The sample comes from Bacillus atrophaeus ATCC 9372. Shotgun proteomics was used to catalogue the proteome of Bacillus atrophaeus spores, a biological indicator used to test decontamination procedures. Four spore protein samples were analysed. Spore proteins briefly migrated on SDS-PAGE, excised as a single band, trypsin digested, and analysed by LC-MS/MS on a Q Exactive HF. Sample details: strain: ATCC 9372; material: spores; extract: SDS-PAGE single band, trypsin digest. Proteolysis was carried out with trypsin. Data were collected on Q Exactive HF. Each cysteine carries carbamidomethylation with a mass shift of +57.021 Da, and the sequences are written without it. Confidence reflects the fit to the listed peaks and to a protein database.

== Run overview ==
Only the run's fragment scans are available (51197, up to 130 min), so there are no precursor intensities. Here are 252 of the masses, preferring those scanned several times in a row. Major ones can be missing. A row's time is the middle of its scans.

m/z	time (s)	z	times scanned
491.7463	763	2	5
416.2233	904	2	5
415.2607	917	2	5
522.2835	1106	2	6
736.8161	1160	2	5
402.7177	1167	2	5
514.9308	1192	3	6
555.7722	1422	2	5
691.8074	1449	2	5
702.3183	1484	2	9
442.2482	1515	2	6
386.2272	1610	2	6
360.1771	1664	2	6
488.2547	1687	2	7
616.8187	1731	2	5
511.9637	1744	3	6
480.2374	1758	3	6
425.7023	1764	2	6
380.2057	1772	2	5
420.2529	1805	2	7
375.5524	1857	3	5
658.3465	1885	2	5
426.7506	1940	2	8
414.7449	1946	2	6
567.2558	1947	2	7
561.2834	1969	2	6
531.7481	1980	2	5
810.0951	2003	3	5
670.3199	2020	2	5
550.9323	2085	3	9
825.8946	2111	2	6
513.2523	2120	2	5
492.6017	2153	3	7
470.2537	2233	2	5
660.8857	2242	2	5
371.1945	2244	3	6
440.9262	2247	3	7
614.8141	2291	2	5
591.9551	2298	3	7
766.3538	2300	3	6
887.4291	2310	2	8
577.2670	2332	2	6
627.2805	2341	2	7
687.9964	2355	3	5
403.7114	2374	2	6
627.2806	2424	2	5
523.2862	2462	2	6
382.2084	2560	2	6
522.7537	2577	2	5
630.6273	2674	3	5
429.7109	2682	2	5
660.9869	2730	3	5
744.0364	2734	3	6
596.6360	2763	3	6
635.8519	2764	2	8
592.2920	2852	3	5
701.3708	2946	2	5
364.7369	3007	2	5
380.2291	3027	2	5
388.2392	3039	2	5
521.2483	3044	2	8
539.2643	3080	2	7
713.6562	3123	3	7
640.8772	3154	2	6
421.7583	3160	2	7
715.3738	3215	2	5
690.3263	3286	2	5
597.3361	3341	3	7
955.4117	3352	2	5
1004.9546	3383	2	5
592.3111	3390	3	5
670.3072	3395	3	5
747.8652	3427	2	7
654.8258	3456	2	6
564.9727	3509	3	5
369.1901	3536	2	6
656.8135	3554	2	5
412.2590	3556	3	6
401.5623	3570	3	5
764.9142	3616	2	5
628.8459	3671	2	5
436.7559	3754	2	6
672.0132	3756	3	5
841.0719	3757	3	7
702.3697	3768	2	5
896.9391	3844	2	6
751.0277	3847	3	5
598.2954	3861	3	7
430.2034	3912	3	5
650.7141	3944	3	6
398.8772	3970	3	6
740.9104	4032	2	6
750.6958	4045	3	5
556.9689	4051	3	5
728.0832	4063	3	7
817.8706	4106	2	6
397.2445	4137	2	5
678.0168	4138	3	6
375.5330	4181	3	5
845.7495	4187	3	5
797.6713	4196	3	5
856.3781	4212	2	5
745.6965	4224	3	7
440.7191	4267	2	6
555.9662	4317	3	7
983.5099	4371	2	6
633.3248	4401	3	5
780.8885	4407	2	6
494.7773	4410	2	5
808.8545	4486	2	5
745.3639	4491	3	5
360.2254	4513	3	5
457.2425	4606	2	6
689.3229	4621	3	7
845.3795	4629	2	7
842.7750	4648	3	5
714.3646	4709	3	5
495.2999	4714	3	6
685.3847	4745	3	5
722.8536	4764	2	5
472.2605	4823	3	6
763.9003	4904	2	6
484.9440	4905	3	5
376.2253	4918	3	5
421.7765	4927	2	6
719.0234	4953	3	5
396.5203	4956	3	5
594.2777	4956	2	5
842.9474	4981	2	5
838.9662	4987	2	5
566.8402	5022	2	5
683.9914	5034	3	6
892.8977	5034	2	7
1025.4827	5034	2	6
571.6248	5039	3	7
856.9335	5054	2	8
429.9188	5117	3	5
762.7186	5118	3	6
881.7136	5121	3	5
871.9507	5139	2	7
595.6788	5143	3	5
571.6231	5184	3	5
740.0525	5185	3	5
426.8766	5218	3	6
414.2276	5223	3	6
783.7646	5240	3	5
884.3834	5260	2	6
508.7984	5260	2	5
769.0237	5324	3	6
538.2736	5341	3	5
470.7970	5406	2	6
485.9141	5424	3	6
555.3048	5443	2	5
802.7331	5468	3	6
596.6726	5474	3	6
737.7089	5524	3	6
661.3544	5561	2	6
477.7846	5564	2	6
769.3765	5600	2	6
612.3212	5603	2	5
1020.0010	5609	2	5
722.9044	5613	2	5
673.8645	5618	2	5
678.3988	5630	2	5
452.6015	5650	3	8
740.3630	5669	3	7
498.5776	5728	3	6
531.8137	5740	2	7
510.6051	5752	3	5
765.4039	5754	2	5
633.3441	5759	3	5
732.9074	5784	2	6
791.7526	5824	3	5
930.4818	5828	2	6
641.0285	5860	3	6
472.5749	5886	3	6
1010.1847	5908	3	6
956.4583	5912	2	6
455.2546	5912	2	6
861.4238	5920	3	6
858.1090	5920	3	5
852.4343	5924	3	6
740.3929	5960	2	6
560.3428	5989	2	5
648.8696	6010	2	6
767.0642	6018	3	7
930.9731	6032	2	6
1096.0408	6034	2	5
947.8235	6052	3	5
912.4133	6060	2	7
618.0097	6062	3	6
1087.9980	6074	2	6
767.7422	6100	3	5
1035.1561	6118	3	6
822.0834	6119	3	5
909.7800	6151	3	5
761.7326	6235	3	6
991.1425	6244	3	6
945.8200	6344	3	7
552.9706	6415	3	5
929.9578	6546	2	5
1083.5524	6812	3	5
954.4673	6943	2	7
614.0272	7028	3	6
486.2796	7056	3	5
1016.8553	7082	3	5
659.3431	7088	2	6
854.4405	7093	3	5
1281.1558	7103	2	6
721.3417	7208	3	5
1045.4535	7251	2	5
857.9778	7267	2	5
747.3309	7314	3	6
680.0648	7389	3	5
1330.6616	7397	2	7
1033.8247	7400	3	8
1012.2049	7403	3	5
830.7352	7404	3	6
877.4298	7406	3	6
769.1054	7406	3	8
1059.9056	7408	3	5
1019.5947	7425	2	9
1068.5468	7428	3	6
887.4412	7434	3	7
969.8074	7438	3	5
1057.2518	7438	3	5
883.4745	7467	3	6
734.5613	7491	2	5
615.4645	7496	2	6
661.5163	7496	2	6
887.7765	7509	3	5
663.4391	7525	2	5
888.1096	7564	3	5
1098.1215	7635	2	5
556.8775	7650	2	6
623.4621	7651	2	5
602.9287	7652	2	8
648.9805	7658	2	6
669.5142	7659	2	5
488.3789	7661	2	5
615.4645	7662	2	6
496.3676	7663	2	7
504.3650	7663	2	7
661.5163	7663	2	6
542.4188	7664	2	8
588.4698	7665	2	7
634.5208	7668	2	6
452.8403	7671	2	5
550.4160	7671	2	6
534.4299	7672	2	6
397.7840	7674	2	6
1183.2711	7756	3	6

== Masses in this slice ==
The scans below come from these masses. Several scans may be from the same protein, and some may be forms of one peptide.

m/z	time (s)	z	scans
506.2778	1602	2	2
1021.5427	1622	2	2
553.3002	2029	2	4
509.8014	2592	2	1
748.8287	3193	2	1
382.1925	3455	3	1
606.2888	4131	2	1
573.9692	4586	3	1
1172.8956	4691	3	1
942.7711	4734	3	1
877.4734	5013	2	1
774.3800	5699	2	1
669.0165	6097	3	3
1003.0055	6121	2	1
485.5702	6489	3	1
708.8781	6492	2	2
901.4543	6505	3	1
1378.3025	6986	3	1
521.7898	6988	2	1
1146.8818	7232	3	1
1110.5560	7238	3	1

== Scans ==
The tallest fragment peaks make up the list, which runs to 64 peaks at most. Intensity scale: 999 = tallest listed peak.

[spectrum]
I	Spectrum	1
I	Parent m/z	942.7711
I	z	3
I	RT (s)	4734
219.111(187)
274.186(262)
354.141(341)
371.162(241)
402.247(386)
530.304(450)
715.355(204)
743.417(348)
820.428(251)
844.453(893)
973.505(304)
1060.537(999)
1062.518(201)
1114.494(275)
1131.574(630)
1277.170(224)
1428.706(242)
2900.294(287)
Fragment matches:
ion	m/z
y2	274.186
y3	402.247
y4	530.304
y6	743.417
y7	844.453
y8	973.505
y9	1060.537
y10	1131.574
b3	371.162
b11	1114.494
b3-NH3	354.141
internal FA	219.111
Candidate peptides:
- QNQQSASGQGQFGTEFASETNVQQVR: probable, 90%

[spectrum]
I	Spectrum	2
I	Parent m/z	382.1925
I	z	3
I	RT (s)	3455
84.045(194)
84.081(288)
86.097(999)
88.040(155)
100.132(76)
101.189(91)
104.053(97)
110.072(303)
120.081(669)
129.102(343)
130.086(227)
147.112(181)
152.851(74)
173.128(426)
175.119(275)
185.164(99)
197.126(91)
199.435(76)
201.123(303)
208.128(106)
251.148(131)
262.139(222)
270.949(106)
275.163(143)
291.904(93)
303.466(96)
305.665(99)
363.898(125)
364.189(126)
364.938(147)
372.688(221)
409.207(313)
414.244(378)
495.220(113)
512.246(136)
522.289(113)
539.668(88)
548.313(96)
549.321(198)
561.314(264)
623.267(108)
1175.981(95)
Fragment matches:
ion	m/z
y1	147.112
y2	262.139
y3	409.207
y4	522.289
b4	495.220
b5	623.267
y1-H2O	129.102
y1-NH3	130.086
a1	88.040
a2	201.123
internal LH	251.148
immonium E-H2O	84.045
immonium K-NH3	84.081
immonium L/I	86.097
immonium H	110.072
immonium F	120.081
Candidate peptides:
- DLHEQIFDK: confident, 99%

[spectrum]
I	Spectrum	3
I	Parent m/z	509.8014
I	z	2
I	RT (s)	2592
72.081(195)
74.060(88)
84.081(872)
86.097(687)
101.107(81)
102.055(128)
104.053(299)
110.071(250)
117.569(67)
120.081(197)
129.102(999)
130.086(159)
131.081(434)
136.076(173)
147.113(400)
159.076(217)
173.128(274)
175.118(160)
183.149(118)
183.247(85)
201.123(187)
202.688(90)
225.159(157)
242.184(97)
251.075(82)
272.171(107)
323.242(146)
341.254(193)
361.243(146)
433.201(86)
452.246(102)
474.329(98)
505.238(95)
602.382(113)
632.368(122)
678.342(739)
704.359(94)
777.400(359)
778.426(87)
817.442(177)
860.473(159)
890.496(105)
Fragment matches:
ion	m/z
y1	147.113
y4	452.246
y6	678.342
y7	777.400
y8	890.496
b2	242.184
b3	341.254
y1-H2O	129.102
y1-NH3	130.086
y2-NH3	201.123
b2-NH3	225.159
b3-H2O	323.242
a1	101.107
immonium V	72.081
immonium K-NH3	84.081
immonium L/I	86.097
immonium E	102.055
immonium F	120.081
Candidate peptides:
- KLVPESFAK: confident, 99%
Looks chimeric with: SAEEQITIK (2+), giving b2 159.076, y3 361.243, y4 474.329, y5 602.382, y7 860.473

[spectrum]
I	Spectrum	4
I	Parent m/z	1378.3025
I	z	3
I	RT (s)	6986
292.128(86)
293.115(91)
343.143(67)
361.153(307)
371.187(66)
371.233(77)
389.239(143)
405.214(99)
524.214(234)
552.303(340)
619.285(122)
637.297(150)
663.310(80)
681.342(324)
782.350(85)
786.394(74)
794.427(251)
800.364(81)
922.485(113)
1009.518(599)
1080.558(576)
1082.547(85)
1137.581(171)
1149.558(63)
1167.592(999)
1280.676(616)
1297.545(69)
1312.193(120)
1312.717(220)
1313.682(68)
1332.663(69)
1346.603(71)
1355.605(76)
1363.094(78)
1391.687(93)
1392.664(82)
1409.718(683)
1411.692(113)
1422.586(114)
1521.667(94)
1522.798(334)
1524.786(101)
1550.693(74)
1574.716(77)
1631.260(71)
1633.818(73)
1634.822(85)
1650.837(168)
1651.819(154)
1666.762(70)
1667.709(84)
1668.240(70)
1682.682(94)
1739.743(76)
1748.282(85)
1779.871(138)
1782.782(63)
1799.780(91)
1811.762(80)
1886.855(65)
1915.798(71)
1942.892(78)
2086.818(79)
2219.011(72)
Fragment matches:
ion	m/z
y3	389.239
y4	552.303
y5	681.342
y6	794.427
y7	922.485
y8	1009.518
y9	1080.558
y10	1167.592
y11	1280.676
y12	1409.718
y13	1522.798
y14	1650.837
y15	1779.871
y28++	1631.260
y29++	1666.762
y30++	1748.282
b3	361.153
b4	524.214
b5	637.297
b6	800.364
b12	1422.586
b13	1521.667
b15	1799.780
y3-H2O	371.233
y10-H2O	1149.558
y12-H2O	1391.687
y12-NH3	1392.664
y14-NH3	1633.818
b3-H2O	343.143
b5-H2O	619.285
b6-H2O	782.350
b15-NH3	1782.782
internal QY	292.128
internal YE	293.115
internal QYL	405.214
y14-NH3 M+1	1634.822
Candidate peptides:
- TMQYLYANGDQHVFMDTSSYEQLELSASQIEYELK picked at isotope +1: confident, 99%

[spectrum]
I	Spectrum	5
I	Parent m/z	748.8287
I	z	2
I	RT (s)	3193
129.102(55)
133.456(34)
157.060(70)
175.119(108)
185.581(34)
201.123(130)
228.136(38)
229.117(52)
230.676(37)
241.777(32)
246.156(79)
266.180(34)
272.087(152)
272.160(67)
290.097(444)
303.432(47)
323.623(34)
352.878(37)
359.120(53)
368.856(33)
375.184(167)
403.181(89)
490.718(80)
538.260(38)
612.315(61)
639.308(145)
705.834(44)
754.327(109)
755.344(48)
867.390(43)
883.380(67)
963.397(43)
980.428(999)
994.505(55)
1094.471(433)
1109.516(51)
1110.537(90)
Fragment matches:
ion	m/z
y1	175.119
y2	246.156
y4	538.260
y5	639.308
y6	754.327
y7	883.380
y8	980.428
y8++	490.718
y9	1094.471
b3	290.097
b4	403.181
y8-NH3	963.397
b2-H2O	157.060
b3-H2O	272.087
a4	375.184
internal DI-CO	201.123
internal DI	229.117
Candidate peptides:
- SSDINPEDTYEAR: confident, 99%

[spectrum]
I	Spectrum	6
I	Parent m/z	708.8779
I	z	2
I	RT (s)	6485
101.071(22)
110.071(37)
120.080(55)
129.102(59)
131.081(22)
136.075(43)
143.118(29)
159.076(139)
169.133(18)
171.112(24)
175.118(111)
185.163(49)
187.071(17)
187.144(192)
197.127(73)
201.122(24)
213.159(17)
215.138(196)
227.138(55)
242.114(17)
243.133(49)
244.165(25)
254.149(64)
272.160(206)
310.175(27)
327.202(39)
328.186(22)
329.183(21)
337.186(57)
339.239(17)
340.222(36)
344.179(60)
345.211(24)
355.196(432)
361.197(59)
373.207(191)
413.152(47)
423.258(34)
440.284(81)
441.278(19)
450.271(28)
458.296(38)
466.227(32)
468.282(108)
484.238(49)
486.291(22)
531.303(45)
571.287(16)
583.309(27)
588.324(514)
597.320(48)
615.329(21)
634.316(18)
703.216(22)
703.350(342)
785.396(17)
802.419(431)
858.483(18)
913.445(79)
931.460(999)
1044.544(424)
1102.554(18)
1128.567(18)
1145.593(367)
Fragment matches:
ion	m/z
y1	175.118
y2	361.197
y4	531.303
y5	588.324
y6	703.350
y7	802.419
y8	931.460
y9	1044.544
y10	1145.593
b2	159.076
b3	272.160
b4	373.207
b5	486.291
b6	615.329
y7-NH3	785.396
y8-H2O	913.445
y10-NH3	1128.567
b3-H2O	254.149
b4-H2O	355.196
b5-H2O	468.282
b6-H2O	597.320
a2	131.081
a3	244.165
a4	345.211
a5	458.296
internal GL-CO	143.118
internal GL	171.112
internal LT-CO	187.144
internal LT-H2O	197.127
internal LT	215.138
internal IE	243.133
internal TIE	344.179
Candidate peptides:
- TGLTIEVDGGIWR: confident, 99%

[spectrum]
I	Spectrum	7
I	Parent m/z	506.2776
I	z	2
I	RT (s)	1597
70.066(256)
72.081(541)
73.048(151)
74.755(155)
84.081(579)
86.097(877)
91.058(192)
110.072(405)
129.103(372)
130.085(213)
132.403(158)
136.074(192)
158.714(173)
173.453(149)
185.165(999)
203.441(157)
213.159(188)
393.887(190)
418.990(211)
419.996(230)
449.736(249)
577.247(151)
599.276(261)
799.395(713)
Fragment matches:
ion	m/z
y5	599.276
y7	799.395
y8++	449.736
b2	213.159
y1-H2O	129.103
y1-NH3	130.085
a2	185.165
immonium V	72.081
immonium K-NH3	84.081
immonium L/I	86.097
immonium H	110.072
Candidate peptides:
- LVSIEEHGK: probable, 90%

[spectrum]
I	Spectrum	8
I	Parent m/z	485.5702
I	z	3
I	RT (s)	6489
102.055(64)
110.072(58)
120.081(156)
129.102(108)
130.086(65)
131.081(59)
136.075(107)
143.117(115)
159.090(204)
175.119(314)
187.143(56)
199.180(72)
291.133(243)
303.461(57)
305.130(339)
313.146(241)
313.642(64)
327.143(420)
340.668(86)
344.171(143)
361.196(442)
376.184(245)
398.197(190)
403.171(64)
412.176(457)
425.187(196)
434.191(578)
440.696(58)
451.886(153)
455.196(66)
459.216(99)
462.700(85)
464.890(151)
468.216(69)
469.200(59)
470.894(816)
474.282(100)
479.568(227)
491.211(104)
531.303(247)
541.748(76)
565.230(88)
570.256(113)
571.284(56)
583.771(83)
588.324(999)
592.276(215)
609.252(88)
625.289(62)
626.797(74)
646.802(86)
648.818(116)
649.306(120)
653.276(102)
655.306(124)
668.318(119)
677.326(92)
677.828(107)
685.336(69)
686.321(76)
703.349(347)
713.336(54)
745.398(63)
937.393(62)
Against scan 6, the neutral mass is about 37.95 Da heavier. Shared peaks include scan 6's y1, y2, y4, y5 and y6. Shifted by that mass: scan 6's b6 to 653.276.
Fragment matches:
ion	m/z
y1	175.119
y2	361.196
y3	474.282
y4	531.303
y5	588.324
y6	703.349
y9++	541.748
y10++	592.276
y11++	648.818
y12++	677.326
y12+++	451.886
b6	653.276
y2-NH3	344.171
y6-H2O	685.336
y6-NH3	686.321
y10-NH3++	583.771
y12-H2O++	668.318
a2	131.081
a6	625.289
precursor-H2O+++	479.568
immonium W	159.090
y12++ M+1	677.828
Candidate peptides:
- TGLTIEVDGGIWR plus a calcium ion in place of two protons (+37.947 Da), site not determined: probable, 90%

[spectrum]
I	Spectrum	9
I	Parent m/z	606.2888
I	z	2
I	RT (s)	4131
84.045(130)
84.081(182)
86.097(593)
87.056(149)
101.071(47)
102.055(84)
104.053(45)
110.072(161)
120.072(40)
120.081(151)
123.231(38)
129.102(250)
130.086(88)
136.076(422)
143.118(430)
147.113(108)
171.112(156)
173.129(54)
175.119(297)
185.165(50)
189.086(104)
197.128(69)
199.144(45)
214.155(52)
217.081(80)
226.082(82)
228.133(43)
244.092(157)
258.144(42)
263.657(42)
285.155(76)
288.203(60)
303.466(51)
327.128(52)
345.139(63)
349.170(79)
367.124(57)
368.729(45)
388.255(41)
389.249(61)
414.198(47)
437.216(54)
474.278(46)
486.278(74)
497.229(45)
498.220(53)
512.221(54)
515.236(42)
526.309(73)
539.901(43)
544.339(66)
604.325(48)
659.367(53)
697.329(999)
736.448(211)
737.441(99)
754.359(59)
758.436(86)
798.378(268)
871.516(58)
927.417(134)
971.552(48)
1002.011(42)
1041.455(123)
Fragment matches:
ion	m/z
y1	175.119
y3	437.216
y5	697.329
y5++	349.170
y6	798.378
y7	927.417
y8	1041.455
b2	171.112
b3	285.155
b4	414.198
b5-H2O	497.229
b5-NH3	498.220
a2	143.118
internal NE-H2O	226.082
internal LN	228.133
internal NE	244.092
internal NET-H2O	327.128
internal NET	345.139
immonium E-H2O	84.045
immonium L/I	86.097
immonium N	87.056
immonium E	102.055
immonium F	120.081
immonium Y	136.076
Candidate peptides:
- GLNETPYFDR: confident, 99%

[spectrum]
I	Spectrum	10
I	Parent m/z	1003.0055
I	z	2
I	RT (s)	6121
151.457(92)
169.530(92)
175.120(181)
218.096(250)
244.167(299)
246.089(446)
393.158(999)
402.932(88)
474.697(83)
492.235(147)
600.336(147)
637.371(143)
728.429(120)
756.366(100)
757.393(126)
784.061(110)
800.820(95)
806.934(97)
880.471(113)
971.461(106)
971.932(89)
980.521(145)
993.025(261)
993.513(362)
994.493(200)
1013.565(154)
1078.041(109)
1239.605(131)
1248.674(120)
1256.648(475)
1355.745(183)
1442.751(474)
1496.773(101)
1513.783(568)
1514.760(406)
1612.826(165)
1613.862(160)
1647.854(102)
Fragment matches:
ion	m/z
y2	244.167
y5	600.336
y6	728.429
y9	1013.565
y11	1256.648
y13	1442.751
y14	1513.783
y14++	757.393
y15	1612.826
y15++	806.934
y16++	880.471
b2	246.089
b3	393.158
b4	492.235
y11-NH3	1239.605
y14-NH3	1496.773
a2	218.096
precursor-NH3++	994.493
Candidate peptides:
- NMFVASVNEGLDKLENPK: confident, 99%

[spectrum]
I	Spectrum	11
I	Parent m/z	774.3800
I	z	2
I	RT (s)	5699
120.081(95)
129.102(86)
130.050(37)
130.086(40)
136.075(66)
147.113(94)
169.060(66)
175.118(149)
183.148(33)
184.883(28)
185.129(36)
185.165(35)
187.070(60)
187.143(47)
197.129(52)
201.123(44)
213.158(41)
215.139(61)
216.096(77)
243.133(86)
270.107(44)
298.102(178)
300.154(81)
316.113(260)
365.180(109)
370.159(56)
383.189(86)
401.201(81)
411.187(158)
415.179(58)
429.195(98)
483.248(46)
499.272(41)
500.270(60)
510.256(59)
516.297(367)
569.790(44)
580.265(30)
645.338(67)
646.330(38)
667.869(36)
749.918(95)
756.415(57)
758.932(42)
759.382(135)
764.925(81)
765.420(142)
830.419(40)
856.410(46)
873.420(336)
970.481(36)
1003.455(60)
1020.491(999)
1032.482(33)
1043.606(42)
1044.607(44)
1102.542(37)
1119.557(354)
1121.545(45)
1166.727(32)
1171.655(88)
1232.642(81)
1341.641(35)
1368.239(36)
Fragment matches:
ion	m/z
y1	175.118
y4	516.297
y5	645.338
y6	759.382
y7	873.420
y8	1020.491
y9	1119.557
y10	1232.642
b2	187.070
b3	316.113
b4	429.195
y4-NH3	499.272
y8-NH3	1003.455
y9-NH3	1102.542
b2-H2O	169.060
b3-H2O	298.102
b4-H2O	411.187
b5-H2O	510.256
a4	401.201
internal LV-CO	185.165
internal LV	213.158
internal EL-CO	215.139
internal EL	243.133
internal GEL	300.154
immonium F	120.081
Candidate peptides:
- EGELVFNNEPIMR: confident, 99%

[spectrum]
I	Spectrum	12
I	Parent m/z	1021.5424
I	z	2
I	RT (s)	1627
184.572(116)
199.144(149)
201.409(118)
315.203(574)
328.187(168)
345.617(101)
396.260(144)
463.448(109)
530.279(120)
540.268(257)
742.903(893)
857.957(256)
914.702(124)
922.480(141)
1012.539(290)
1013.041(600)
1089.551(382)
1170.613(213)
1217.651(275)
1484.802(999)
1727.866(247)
Fragment matches:
ion	m/z
y3	315.203
y12	1089.551
y13	1217.651
y16	1484.802
y16++	742.903
y18++	857.957
y19++	922.480
b2	199.144
b3	328.187
b18	1727.866
b5-H2O	540.268
precursor-H2O++	1012.539
precursor-NH3++	1013.041
internal PGIK	396.260
Candidate peptides:
- VVETEPGIKGDTASGGTKPAK: probable, 90%

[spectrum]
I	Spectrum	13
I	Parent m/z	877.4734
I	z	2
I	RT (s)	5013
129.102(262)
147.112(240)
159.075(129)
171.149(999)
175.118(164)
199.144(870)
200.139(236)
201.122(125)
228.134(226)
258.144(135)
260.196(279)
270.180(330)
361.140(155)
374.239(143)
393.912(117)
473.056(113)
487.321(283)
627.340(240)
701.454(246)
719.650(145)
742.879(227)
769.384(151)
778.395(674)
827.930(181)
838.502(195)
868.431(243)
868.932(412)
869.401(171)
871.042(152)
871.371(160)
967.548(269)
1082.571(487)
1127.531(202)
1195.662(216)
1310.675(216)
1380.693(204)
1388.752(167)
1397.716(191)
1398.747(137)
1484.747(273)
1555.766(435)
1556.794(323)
Fragment matches:
ion	m/z
y1	147.112
y2	260.196
y3	374.239
y4	487.321
y6	701.454
y7	838.502
y8	967.548
y9	1082.571
y10	1195.662
y11	1310.675
y12	1397.716
y13	1484.747
y13++	742.879
y14	1555.766
y14++	778.395
y15++	827.930
b2	199.144
b3	270.180
b13	1380.693
y1-H2O	129.102
a2	171.149
internal AS	159.075
internal LN-CO	200.139
internal LN	228.134
internal VAS	258.144
Candidate peptides:
- VVASSDLDEHTILNLK: confident, 99%

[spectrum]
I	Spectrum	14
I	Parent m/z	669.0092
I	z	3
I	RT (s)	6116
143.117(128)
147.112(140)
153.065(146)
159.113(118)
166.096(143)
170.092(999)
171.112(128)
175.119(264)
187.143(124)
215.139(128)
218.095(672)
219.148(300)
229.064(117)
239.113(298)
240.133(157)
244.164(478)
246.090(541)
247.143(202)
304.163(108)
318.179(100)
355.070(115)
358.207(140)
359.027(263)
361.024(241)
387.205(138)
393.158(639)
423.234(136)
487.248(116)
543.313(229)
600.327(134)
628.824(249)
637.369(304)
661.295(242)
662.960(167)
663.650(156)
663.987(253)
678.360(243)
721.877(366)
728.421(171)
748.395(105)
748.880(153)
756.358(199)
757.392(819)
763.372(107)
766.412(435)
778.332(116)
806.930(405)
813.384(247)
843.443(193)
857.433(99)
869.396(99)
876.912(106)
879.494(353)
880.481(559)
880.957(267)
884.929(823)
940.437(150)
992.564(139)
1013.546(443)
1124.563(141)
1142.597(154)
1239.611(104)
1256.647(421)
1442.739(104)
Same neutral mass as scan 10, in a different charge state and at about the same time. The peaks in common include scan 10's y2, y5, y6, y9, y11, y13, y14++ and y15++.
Fragment matches:
ion	m/z
y1	147.112
y2	244.164
y3	358.207
y4	487.248
y5	600.327
y6	728.421
y7	843.443
y9	1013.546
y10	1142.597
y11	1256.647
y11++	628.824
y12++	678.360
y13	1442.739
y13++	721.877
y14++	757.392
y15++	806.930
b2	246.090
b3	393.158
y11-NH3	1239.611
y14-H2O++	748.395
y14-NH3++	748.880
b2-NH3	229.064
a2	218.095
internal VA-CO	143.117
internal VA	171.112
internal FV-CO	219.148
internal FV	247.143
internal FVA	318.179
Candidate peptides:
- NMFVASVNEGLDKLENPK: confident, 99%
Looks chimeric with: ERAVNGEGPTLIETLTFR (3+), giving y1 175.119, y3 423.234, b7 756.358, b8 813.384, y7 879.494, b11 1124.563

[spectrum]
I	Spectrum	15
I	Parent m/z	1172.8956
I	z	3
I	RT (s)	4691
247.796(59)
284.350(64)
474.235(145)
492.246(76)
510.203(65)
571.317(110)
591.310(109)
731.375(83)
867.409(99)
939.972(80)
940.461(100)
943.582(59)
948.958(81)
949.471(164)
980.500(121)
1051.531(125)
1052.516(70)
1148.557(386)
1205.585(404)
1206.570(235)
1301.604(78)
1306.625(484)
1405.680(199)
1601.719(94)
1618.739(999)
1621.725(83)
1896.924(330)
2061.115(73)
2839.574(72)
Fragment matches: nothing assigned
Candidate peptides: unknown

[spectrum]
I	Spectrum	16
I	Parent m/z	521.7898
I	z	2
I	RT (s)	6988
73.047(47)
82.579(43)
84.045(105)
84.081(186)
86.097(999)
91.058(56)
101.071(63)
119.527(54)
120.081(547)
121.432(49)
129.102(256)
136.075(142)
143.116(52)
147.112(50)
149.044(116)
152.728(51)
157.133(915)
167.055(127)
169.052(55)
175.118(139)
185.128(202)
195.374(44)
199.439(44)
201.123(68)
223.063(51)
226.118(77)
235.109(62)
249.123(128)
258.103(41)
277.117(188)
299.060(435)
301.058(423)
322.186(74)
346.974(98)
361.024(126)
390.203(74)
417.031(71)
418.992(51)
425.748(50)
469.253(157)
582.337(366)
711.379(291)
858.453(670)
Fragment matches:
ion	m/z
y1	175.118
y2	322.186
y3	469.253
y4	582.337
y5	711.379
y6	858.453
b2	185.128
a2	157.133
internal FE-CO	249.123
internal FE	277.117
internal IFE	390.203
immonium E-H2O	84.045
immonium L/I	86.097
immonium F	120.081
Candidate peptides:
- AIFELFFR: confident, 99%

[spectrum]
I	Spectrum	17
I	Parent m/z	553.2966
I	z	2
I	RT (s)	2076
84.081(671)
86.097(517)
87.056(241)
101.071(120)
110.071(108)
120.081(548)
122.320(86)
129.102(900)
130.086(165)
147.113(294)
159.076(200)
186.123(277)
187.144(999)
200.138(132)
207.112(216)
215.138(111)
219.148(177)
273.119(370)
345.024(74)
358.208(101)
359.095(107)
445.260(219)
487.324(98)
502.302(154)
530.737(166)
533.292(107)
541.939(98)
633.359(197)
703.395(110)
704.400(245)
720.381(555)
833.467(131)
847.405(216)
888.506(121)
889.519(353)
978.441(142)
Fragment matches:
ion	m/z
y1	147.113
y6	633.359
y7	720.381
y8	833.467
b2	159.076
b3	273.119
y1-H2O	129.102
y1-NH3	130.086
y3-H2O	358.208
immonium K-NH3	84.081
immonium L/I	86.097
immonium N	87.056
immonium Q	101.071
Candidate peptides:
- TGNISSLGTQK: confident, 99%

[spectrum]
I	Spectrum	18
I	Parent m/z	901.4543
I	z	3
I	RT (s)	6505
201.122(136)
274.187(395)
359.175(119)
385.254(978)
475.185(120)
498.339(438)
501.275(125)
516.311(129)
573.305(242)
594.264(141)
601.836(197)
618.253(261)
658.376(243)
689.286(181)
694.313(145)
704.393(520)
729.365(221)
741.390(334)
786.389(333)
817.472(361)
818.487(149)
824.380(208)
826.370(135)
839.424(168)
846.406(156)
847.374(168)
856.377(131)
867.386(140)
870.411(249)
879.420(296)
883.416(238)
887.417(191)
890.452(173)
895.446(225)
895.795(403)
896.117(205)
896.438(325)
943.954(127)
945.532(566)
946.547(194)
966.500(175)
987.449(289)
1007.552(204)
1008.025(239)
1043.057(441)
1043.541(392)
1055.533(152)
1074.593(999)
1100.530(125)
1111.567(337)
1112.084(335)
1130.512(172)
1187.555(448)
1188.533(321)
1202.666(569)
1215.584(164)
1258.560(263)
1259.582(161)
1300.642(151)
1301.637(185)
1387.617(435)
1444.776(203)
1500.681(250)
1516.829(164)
Fragment matches:
ion	m/z
y2	274.187
y4	516.311
y6	704.393
y7	817.472
y8	945.532
y9	1074.593
y10	1202.666
y10++	601.836
y11++	658.376
y12	1444.776
y17++	1007.552
y18++	1043.057
b5	618.253
b6	689.286
b10	1187.555
b10++	594.264
b11	1258.560
b12	1387.617
b12++	694.313
b13	1500.681
b15++	879.420
b15-H2O++	870.411
precursor-H2O+++	895.446
precursor-NH3+++	895.795
internal LS	201.122
Candidate peptides:
- TSYEHAEQQLAELKEQLSTLEVR: probable, 90%

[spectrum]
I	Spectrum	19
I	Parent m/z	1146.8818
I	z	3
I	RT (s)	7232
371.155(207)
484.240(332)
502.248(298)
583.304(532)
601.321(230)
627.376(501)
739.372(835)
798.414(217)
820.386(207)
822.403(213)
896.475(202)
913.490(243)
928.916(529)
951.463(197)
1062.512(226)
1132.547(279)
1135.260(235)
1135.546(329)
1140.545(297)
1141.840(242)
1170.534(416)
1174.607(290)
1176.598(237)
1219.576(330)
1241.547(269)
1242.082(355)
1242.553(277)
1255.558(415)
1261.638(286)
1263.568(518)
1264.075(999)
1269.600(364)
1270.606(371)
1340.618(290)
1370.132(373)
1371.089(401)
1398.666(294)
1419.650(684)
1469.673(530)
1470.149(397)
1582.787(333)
Fragment matches:
ion	m/z
y7	739.372
y11	1170.534
y12	1269.600
y15	1582.787
y23++	1263.568
y25++	1370.132
y26++	1419.650
b5	502.248
b6	601.321
b9	913.490
b4-H2O	371.155
b5-H2O	484.240
b6-H2O	583.304
b9-NH3	896.475
y23++ M+1	1264.075
y12 M+1	1270.606
Candidate peptides:
- TETGLVVNVPFFVNEGDTLVVNTTDGSYVSRA, carrying a calcium ion in place of two protons (+37.947 Da) at an undetermined site: possible, 40%
- none of these: possible, 60%

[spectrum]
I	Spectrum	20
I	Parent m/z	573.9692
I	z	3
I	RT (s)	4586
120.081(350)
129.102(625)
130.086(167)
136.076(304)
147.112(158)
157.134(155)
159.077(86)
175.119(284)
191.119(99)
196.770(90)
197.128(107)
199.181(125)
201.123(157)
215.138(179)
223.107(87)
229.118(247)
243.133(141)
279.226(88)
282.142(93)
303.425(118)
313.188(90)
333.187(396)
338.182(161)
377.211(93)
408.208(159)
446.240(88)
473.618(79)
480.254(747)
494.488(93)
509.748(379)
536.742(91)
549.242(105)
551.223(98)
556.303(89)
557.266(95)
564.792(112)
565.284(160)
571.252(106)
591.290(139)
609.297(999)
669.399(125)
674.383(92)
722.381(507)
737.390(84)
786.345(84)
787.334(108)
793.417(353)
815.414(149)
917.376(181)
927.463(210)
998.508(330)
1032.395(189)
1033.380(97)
Fragment matches:
ion	m/z
y1	175.119
y3	333.187
y4	480.254
y5	609.297
y6	722.381
y7	793.417
b7	669.399
b9	927.463
b10	998.508
b11++	556.303
y5-H2O	591.290
internal GT	159.077
internal LE-CO	215.138
internal LE	243.133
internal GVVG	313.188
immonium F	120.081
Candidate peptides:
- IKGVVGDEEALEFGTR: probable, 90%

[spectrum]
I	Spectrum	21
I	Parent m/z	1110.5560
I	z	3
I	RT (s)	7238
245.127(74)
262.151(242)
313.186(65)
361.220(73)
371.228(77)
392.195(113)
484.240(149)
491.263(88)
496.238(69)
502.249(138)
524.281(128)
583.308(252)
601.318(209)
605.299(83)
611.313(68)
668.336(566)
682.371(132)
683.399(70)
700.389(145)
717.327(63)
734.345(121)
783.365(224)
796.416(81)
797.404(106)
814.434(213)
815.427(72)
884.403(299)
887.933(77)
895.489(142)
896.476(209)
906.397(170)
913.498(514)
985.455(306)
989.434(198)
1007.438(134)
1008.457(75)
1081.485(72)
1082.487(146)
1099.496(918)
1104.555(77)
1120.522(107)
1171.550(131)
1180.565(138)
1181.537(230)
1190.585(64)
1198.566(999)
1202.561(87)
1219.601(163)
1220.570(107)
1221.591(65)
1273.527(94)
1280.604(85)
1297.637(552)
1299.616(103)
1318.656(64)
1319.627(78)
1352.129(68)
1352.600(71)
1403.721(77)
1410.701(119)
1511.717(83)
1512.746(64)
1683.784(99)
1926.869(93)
Fragment matches:
ion	m/z
y2	262.151
y3	361.220
y4	524.281
y5	611.313
y6	668.336
y7	783.365
y8	884.403
y9	985.455
y10	1099.496
y11	1198.566
y12	1297.637
y13	1410.701
b5	502.249
b6	601.318
b7	700.389
b8	814.434
b9	913.498
y2-NH3	245.127
y10-H2O	1081.485
y10-NH3	1082.487
y11-H2O	1180.565
y11-NH3	1181.537
y12-NH3	1280.604
b5-H2O	484.240
b6-H2O	583.308
b7-H2O	682.371
b8-H2O	796.416
b8-NH3	797.404
b9-H2O	895.489
b9-NH3	896.476
precursor-H2O+++	1104.555
internal VVN	313.186
internal TGLV	371.228
internal PFF	392.195
internal VPFF	491.263
internal PFFVNE	734.345
Candidate peptides:
- TETGLVVNVPFFVNEGDTLVVNTTDGSYVSR: confident, 99%

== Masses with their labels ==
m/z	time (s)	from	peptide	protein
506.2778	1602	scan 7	LVSIEEHGK	Nicotinate phosphoribosyltransferase (A0ABM5M0H2)
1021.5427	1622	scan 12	VVETEPGIKGDTASGGTKPAK	efp
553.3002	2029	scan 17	TGNISSLGTQK	Gluconate permease (A0ABM5M2V7)
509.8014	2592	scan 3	KLVPESFAK	Gluconate permease (A0ABM5M2V7)
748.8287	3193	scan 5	SSDINPEDTYEAR	Uncharacterized protein (A0ABN3ZE94)
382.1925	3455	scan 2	DLHEQIFDK	Nicotinate phosphoribosyltransferase (A0ABM5M0H2)
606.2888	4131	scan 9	GLNETPYFDR	Uncharacterized protein (A0ABN3ZE94)
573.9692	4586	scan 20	IKGVVGDEEALEFGTR	Nicotinate phosphoribosyltransferase (A0ABM5M0H2)
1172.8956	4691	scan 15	not assigned	-
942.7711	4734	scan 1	QNQQSASGQGQFGTEFASETNVQQVR	Small, acid-soluble spore protein gamma-type (A0ABN3Z8U3)
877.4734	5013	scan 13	VVASSDLDEHTILNLK	Nicotinate phosphoribosyltransferase (A0ABM5M0H2)
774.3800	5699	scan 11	EGELVFNNEPIMR	Nicotinate phosphoribosyltransferase (A0ABM5M0H2)
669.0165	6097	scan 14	NMFVASVNEGLDKLENPK	Modulator of liaIHGFSR (YvqIHGFEC) operon expression (A0ABM5M0V8)
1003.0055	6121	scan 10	NMFVASVNEGLDKLENPK	Modulator of liaIHGFSR (YvqIHGFEC) operon expression (A0ABM5M0V8)
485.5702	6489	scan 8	TGLTIEVDGGIWR, carrying a calcium ion in place of two protons (+37.947 Da) at an undetermined site	efp
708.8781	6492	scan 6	TGLTIEVDGGIWR	efp
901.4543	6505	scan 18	TSYEHAEQQLAELKEQLSTLEVR	Modulator of liaIHGFSR (YvqIHGFEC) operon expression (A0ABM5M0V8)
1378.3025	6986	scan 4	TMQYLYANGDQHVFMDTSSYEQLELSASQIEYELK picked at isotope +1	efp
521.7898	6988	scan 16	AIFELFFR	Nicotinate phosphoribosyltransferase (A0ABM5M0H2)
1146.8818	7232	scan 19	TETGLVVNVPFFVNEGDTLVVNTTDGSYVSRA with a calcium ion in place of two protons (+37.947 Da) (unlocalised) (only a guess)	efp, if the peptide is right
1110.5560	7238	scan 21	TETGLVVNVPFFVNEGDTLVVNTTDGSYVSR	efp

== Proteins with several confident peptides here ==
- Scans 2, 7, 11, 13, 16 and 20: 6 peptides of Nicotinate phosphoribosyltransferase (BATR1942_13725, A0ABM5M0H2). These scans cover residues 35-42, 104-116, 148-163, 289-304, 334-342 and 414-422 of its 487 residues.
- Scans 3 and 17: 2 peptides of Gluconate permease (BATR1942_18020, A0ABM5M2V7). These scans cover residues 199-218 of its 448 residues.
- Scans 4, 6, 8, 12 and 21: 4 peptides of Elongation factor P (efp, A0ABM5LYV7). These scans cover residues 9-21, 69-103 and 133-184 of its 185 residues. Scan 19 may belong here too.
- Scans 5 and 9: 2 peptides of Uncharacterized protein (BATR1942_17670, A0ABN3ZE94). These scans cover residues 78-87 and 214-226 of its 408 residues.
- Scans 10, 14 and 18: 2 peptides of Modulator of liaIHGFSR (YvqIHGFEC) operon expression (BATR1942_14480, A0ABM5M0V8). These scans cover residues 8-25 and 105-127 of its 225 residues.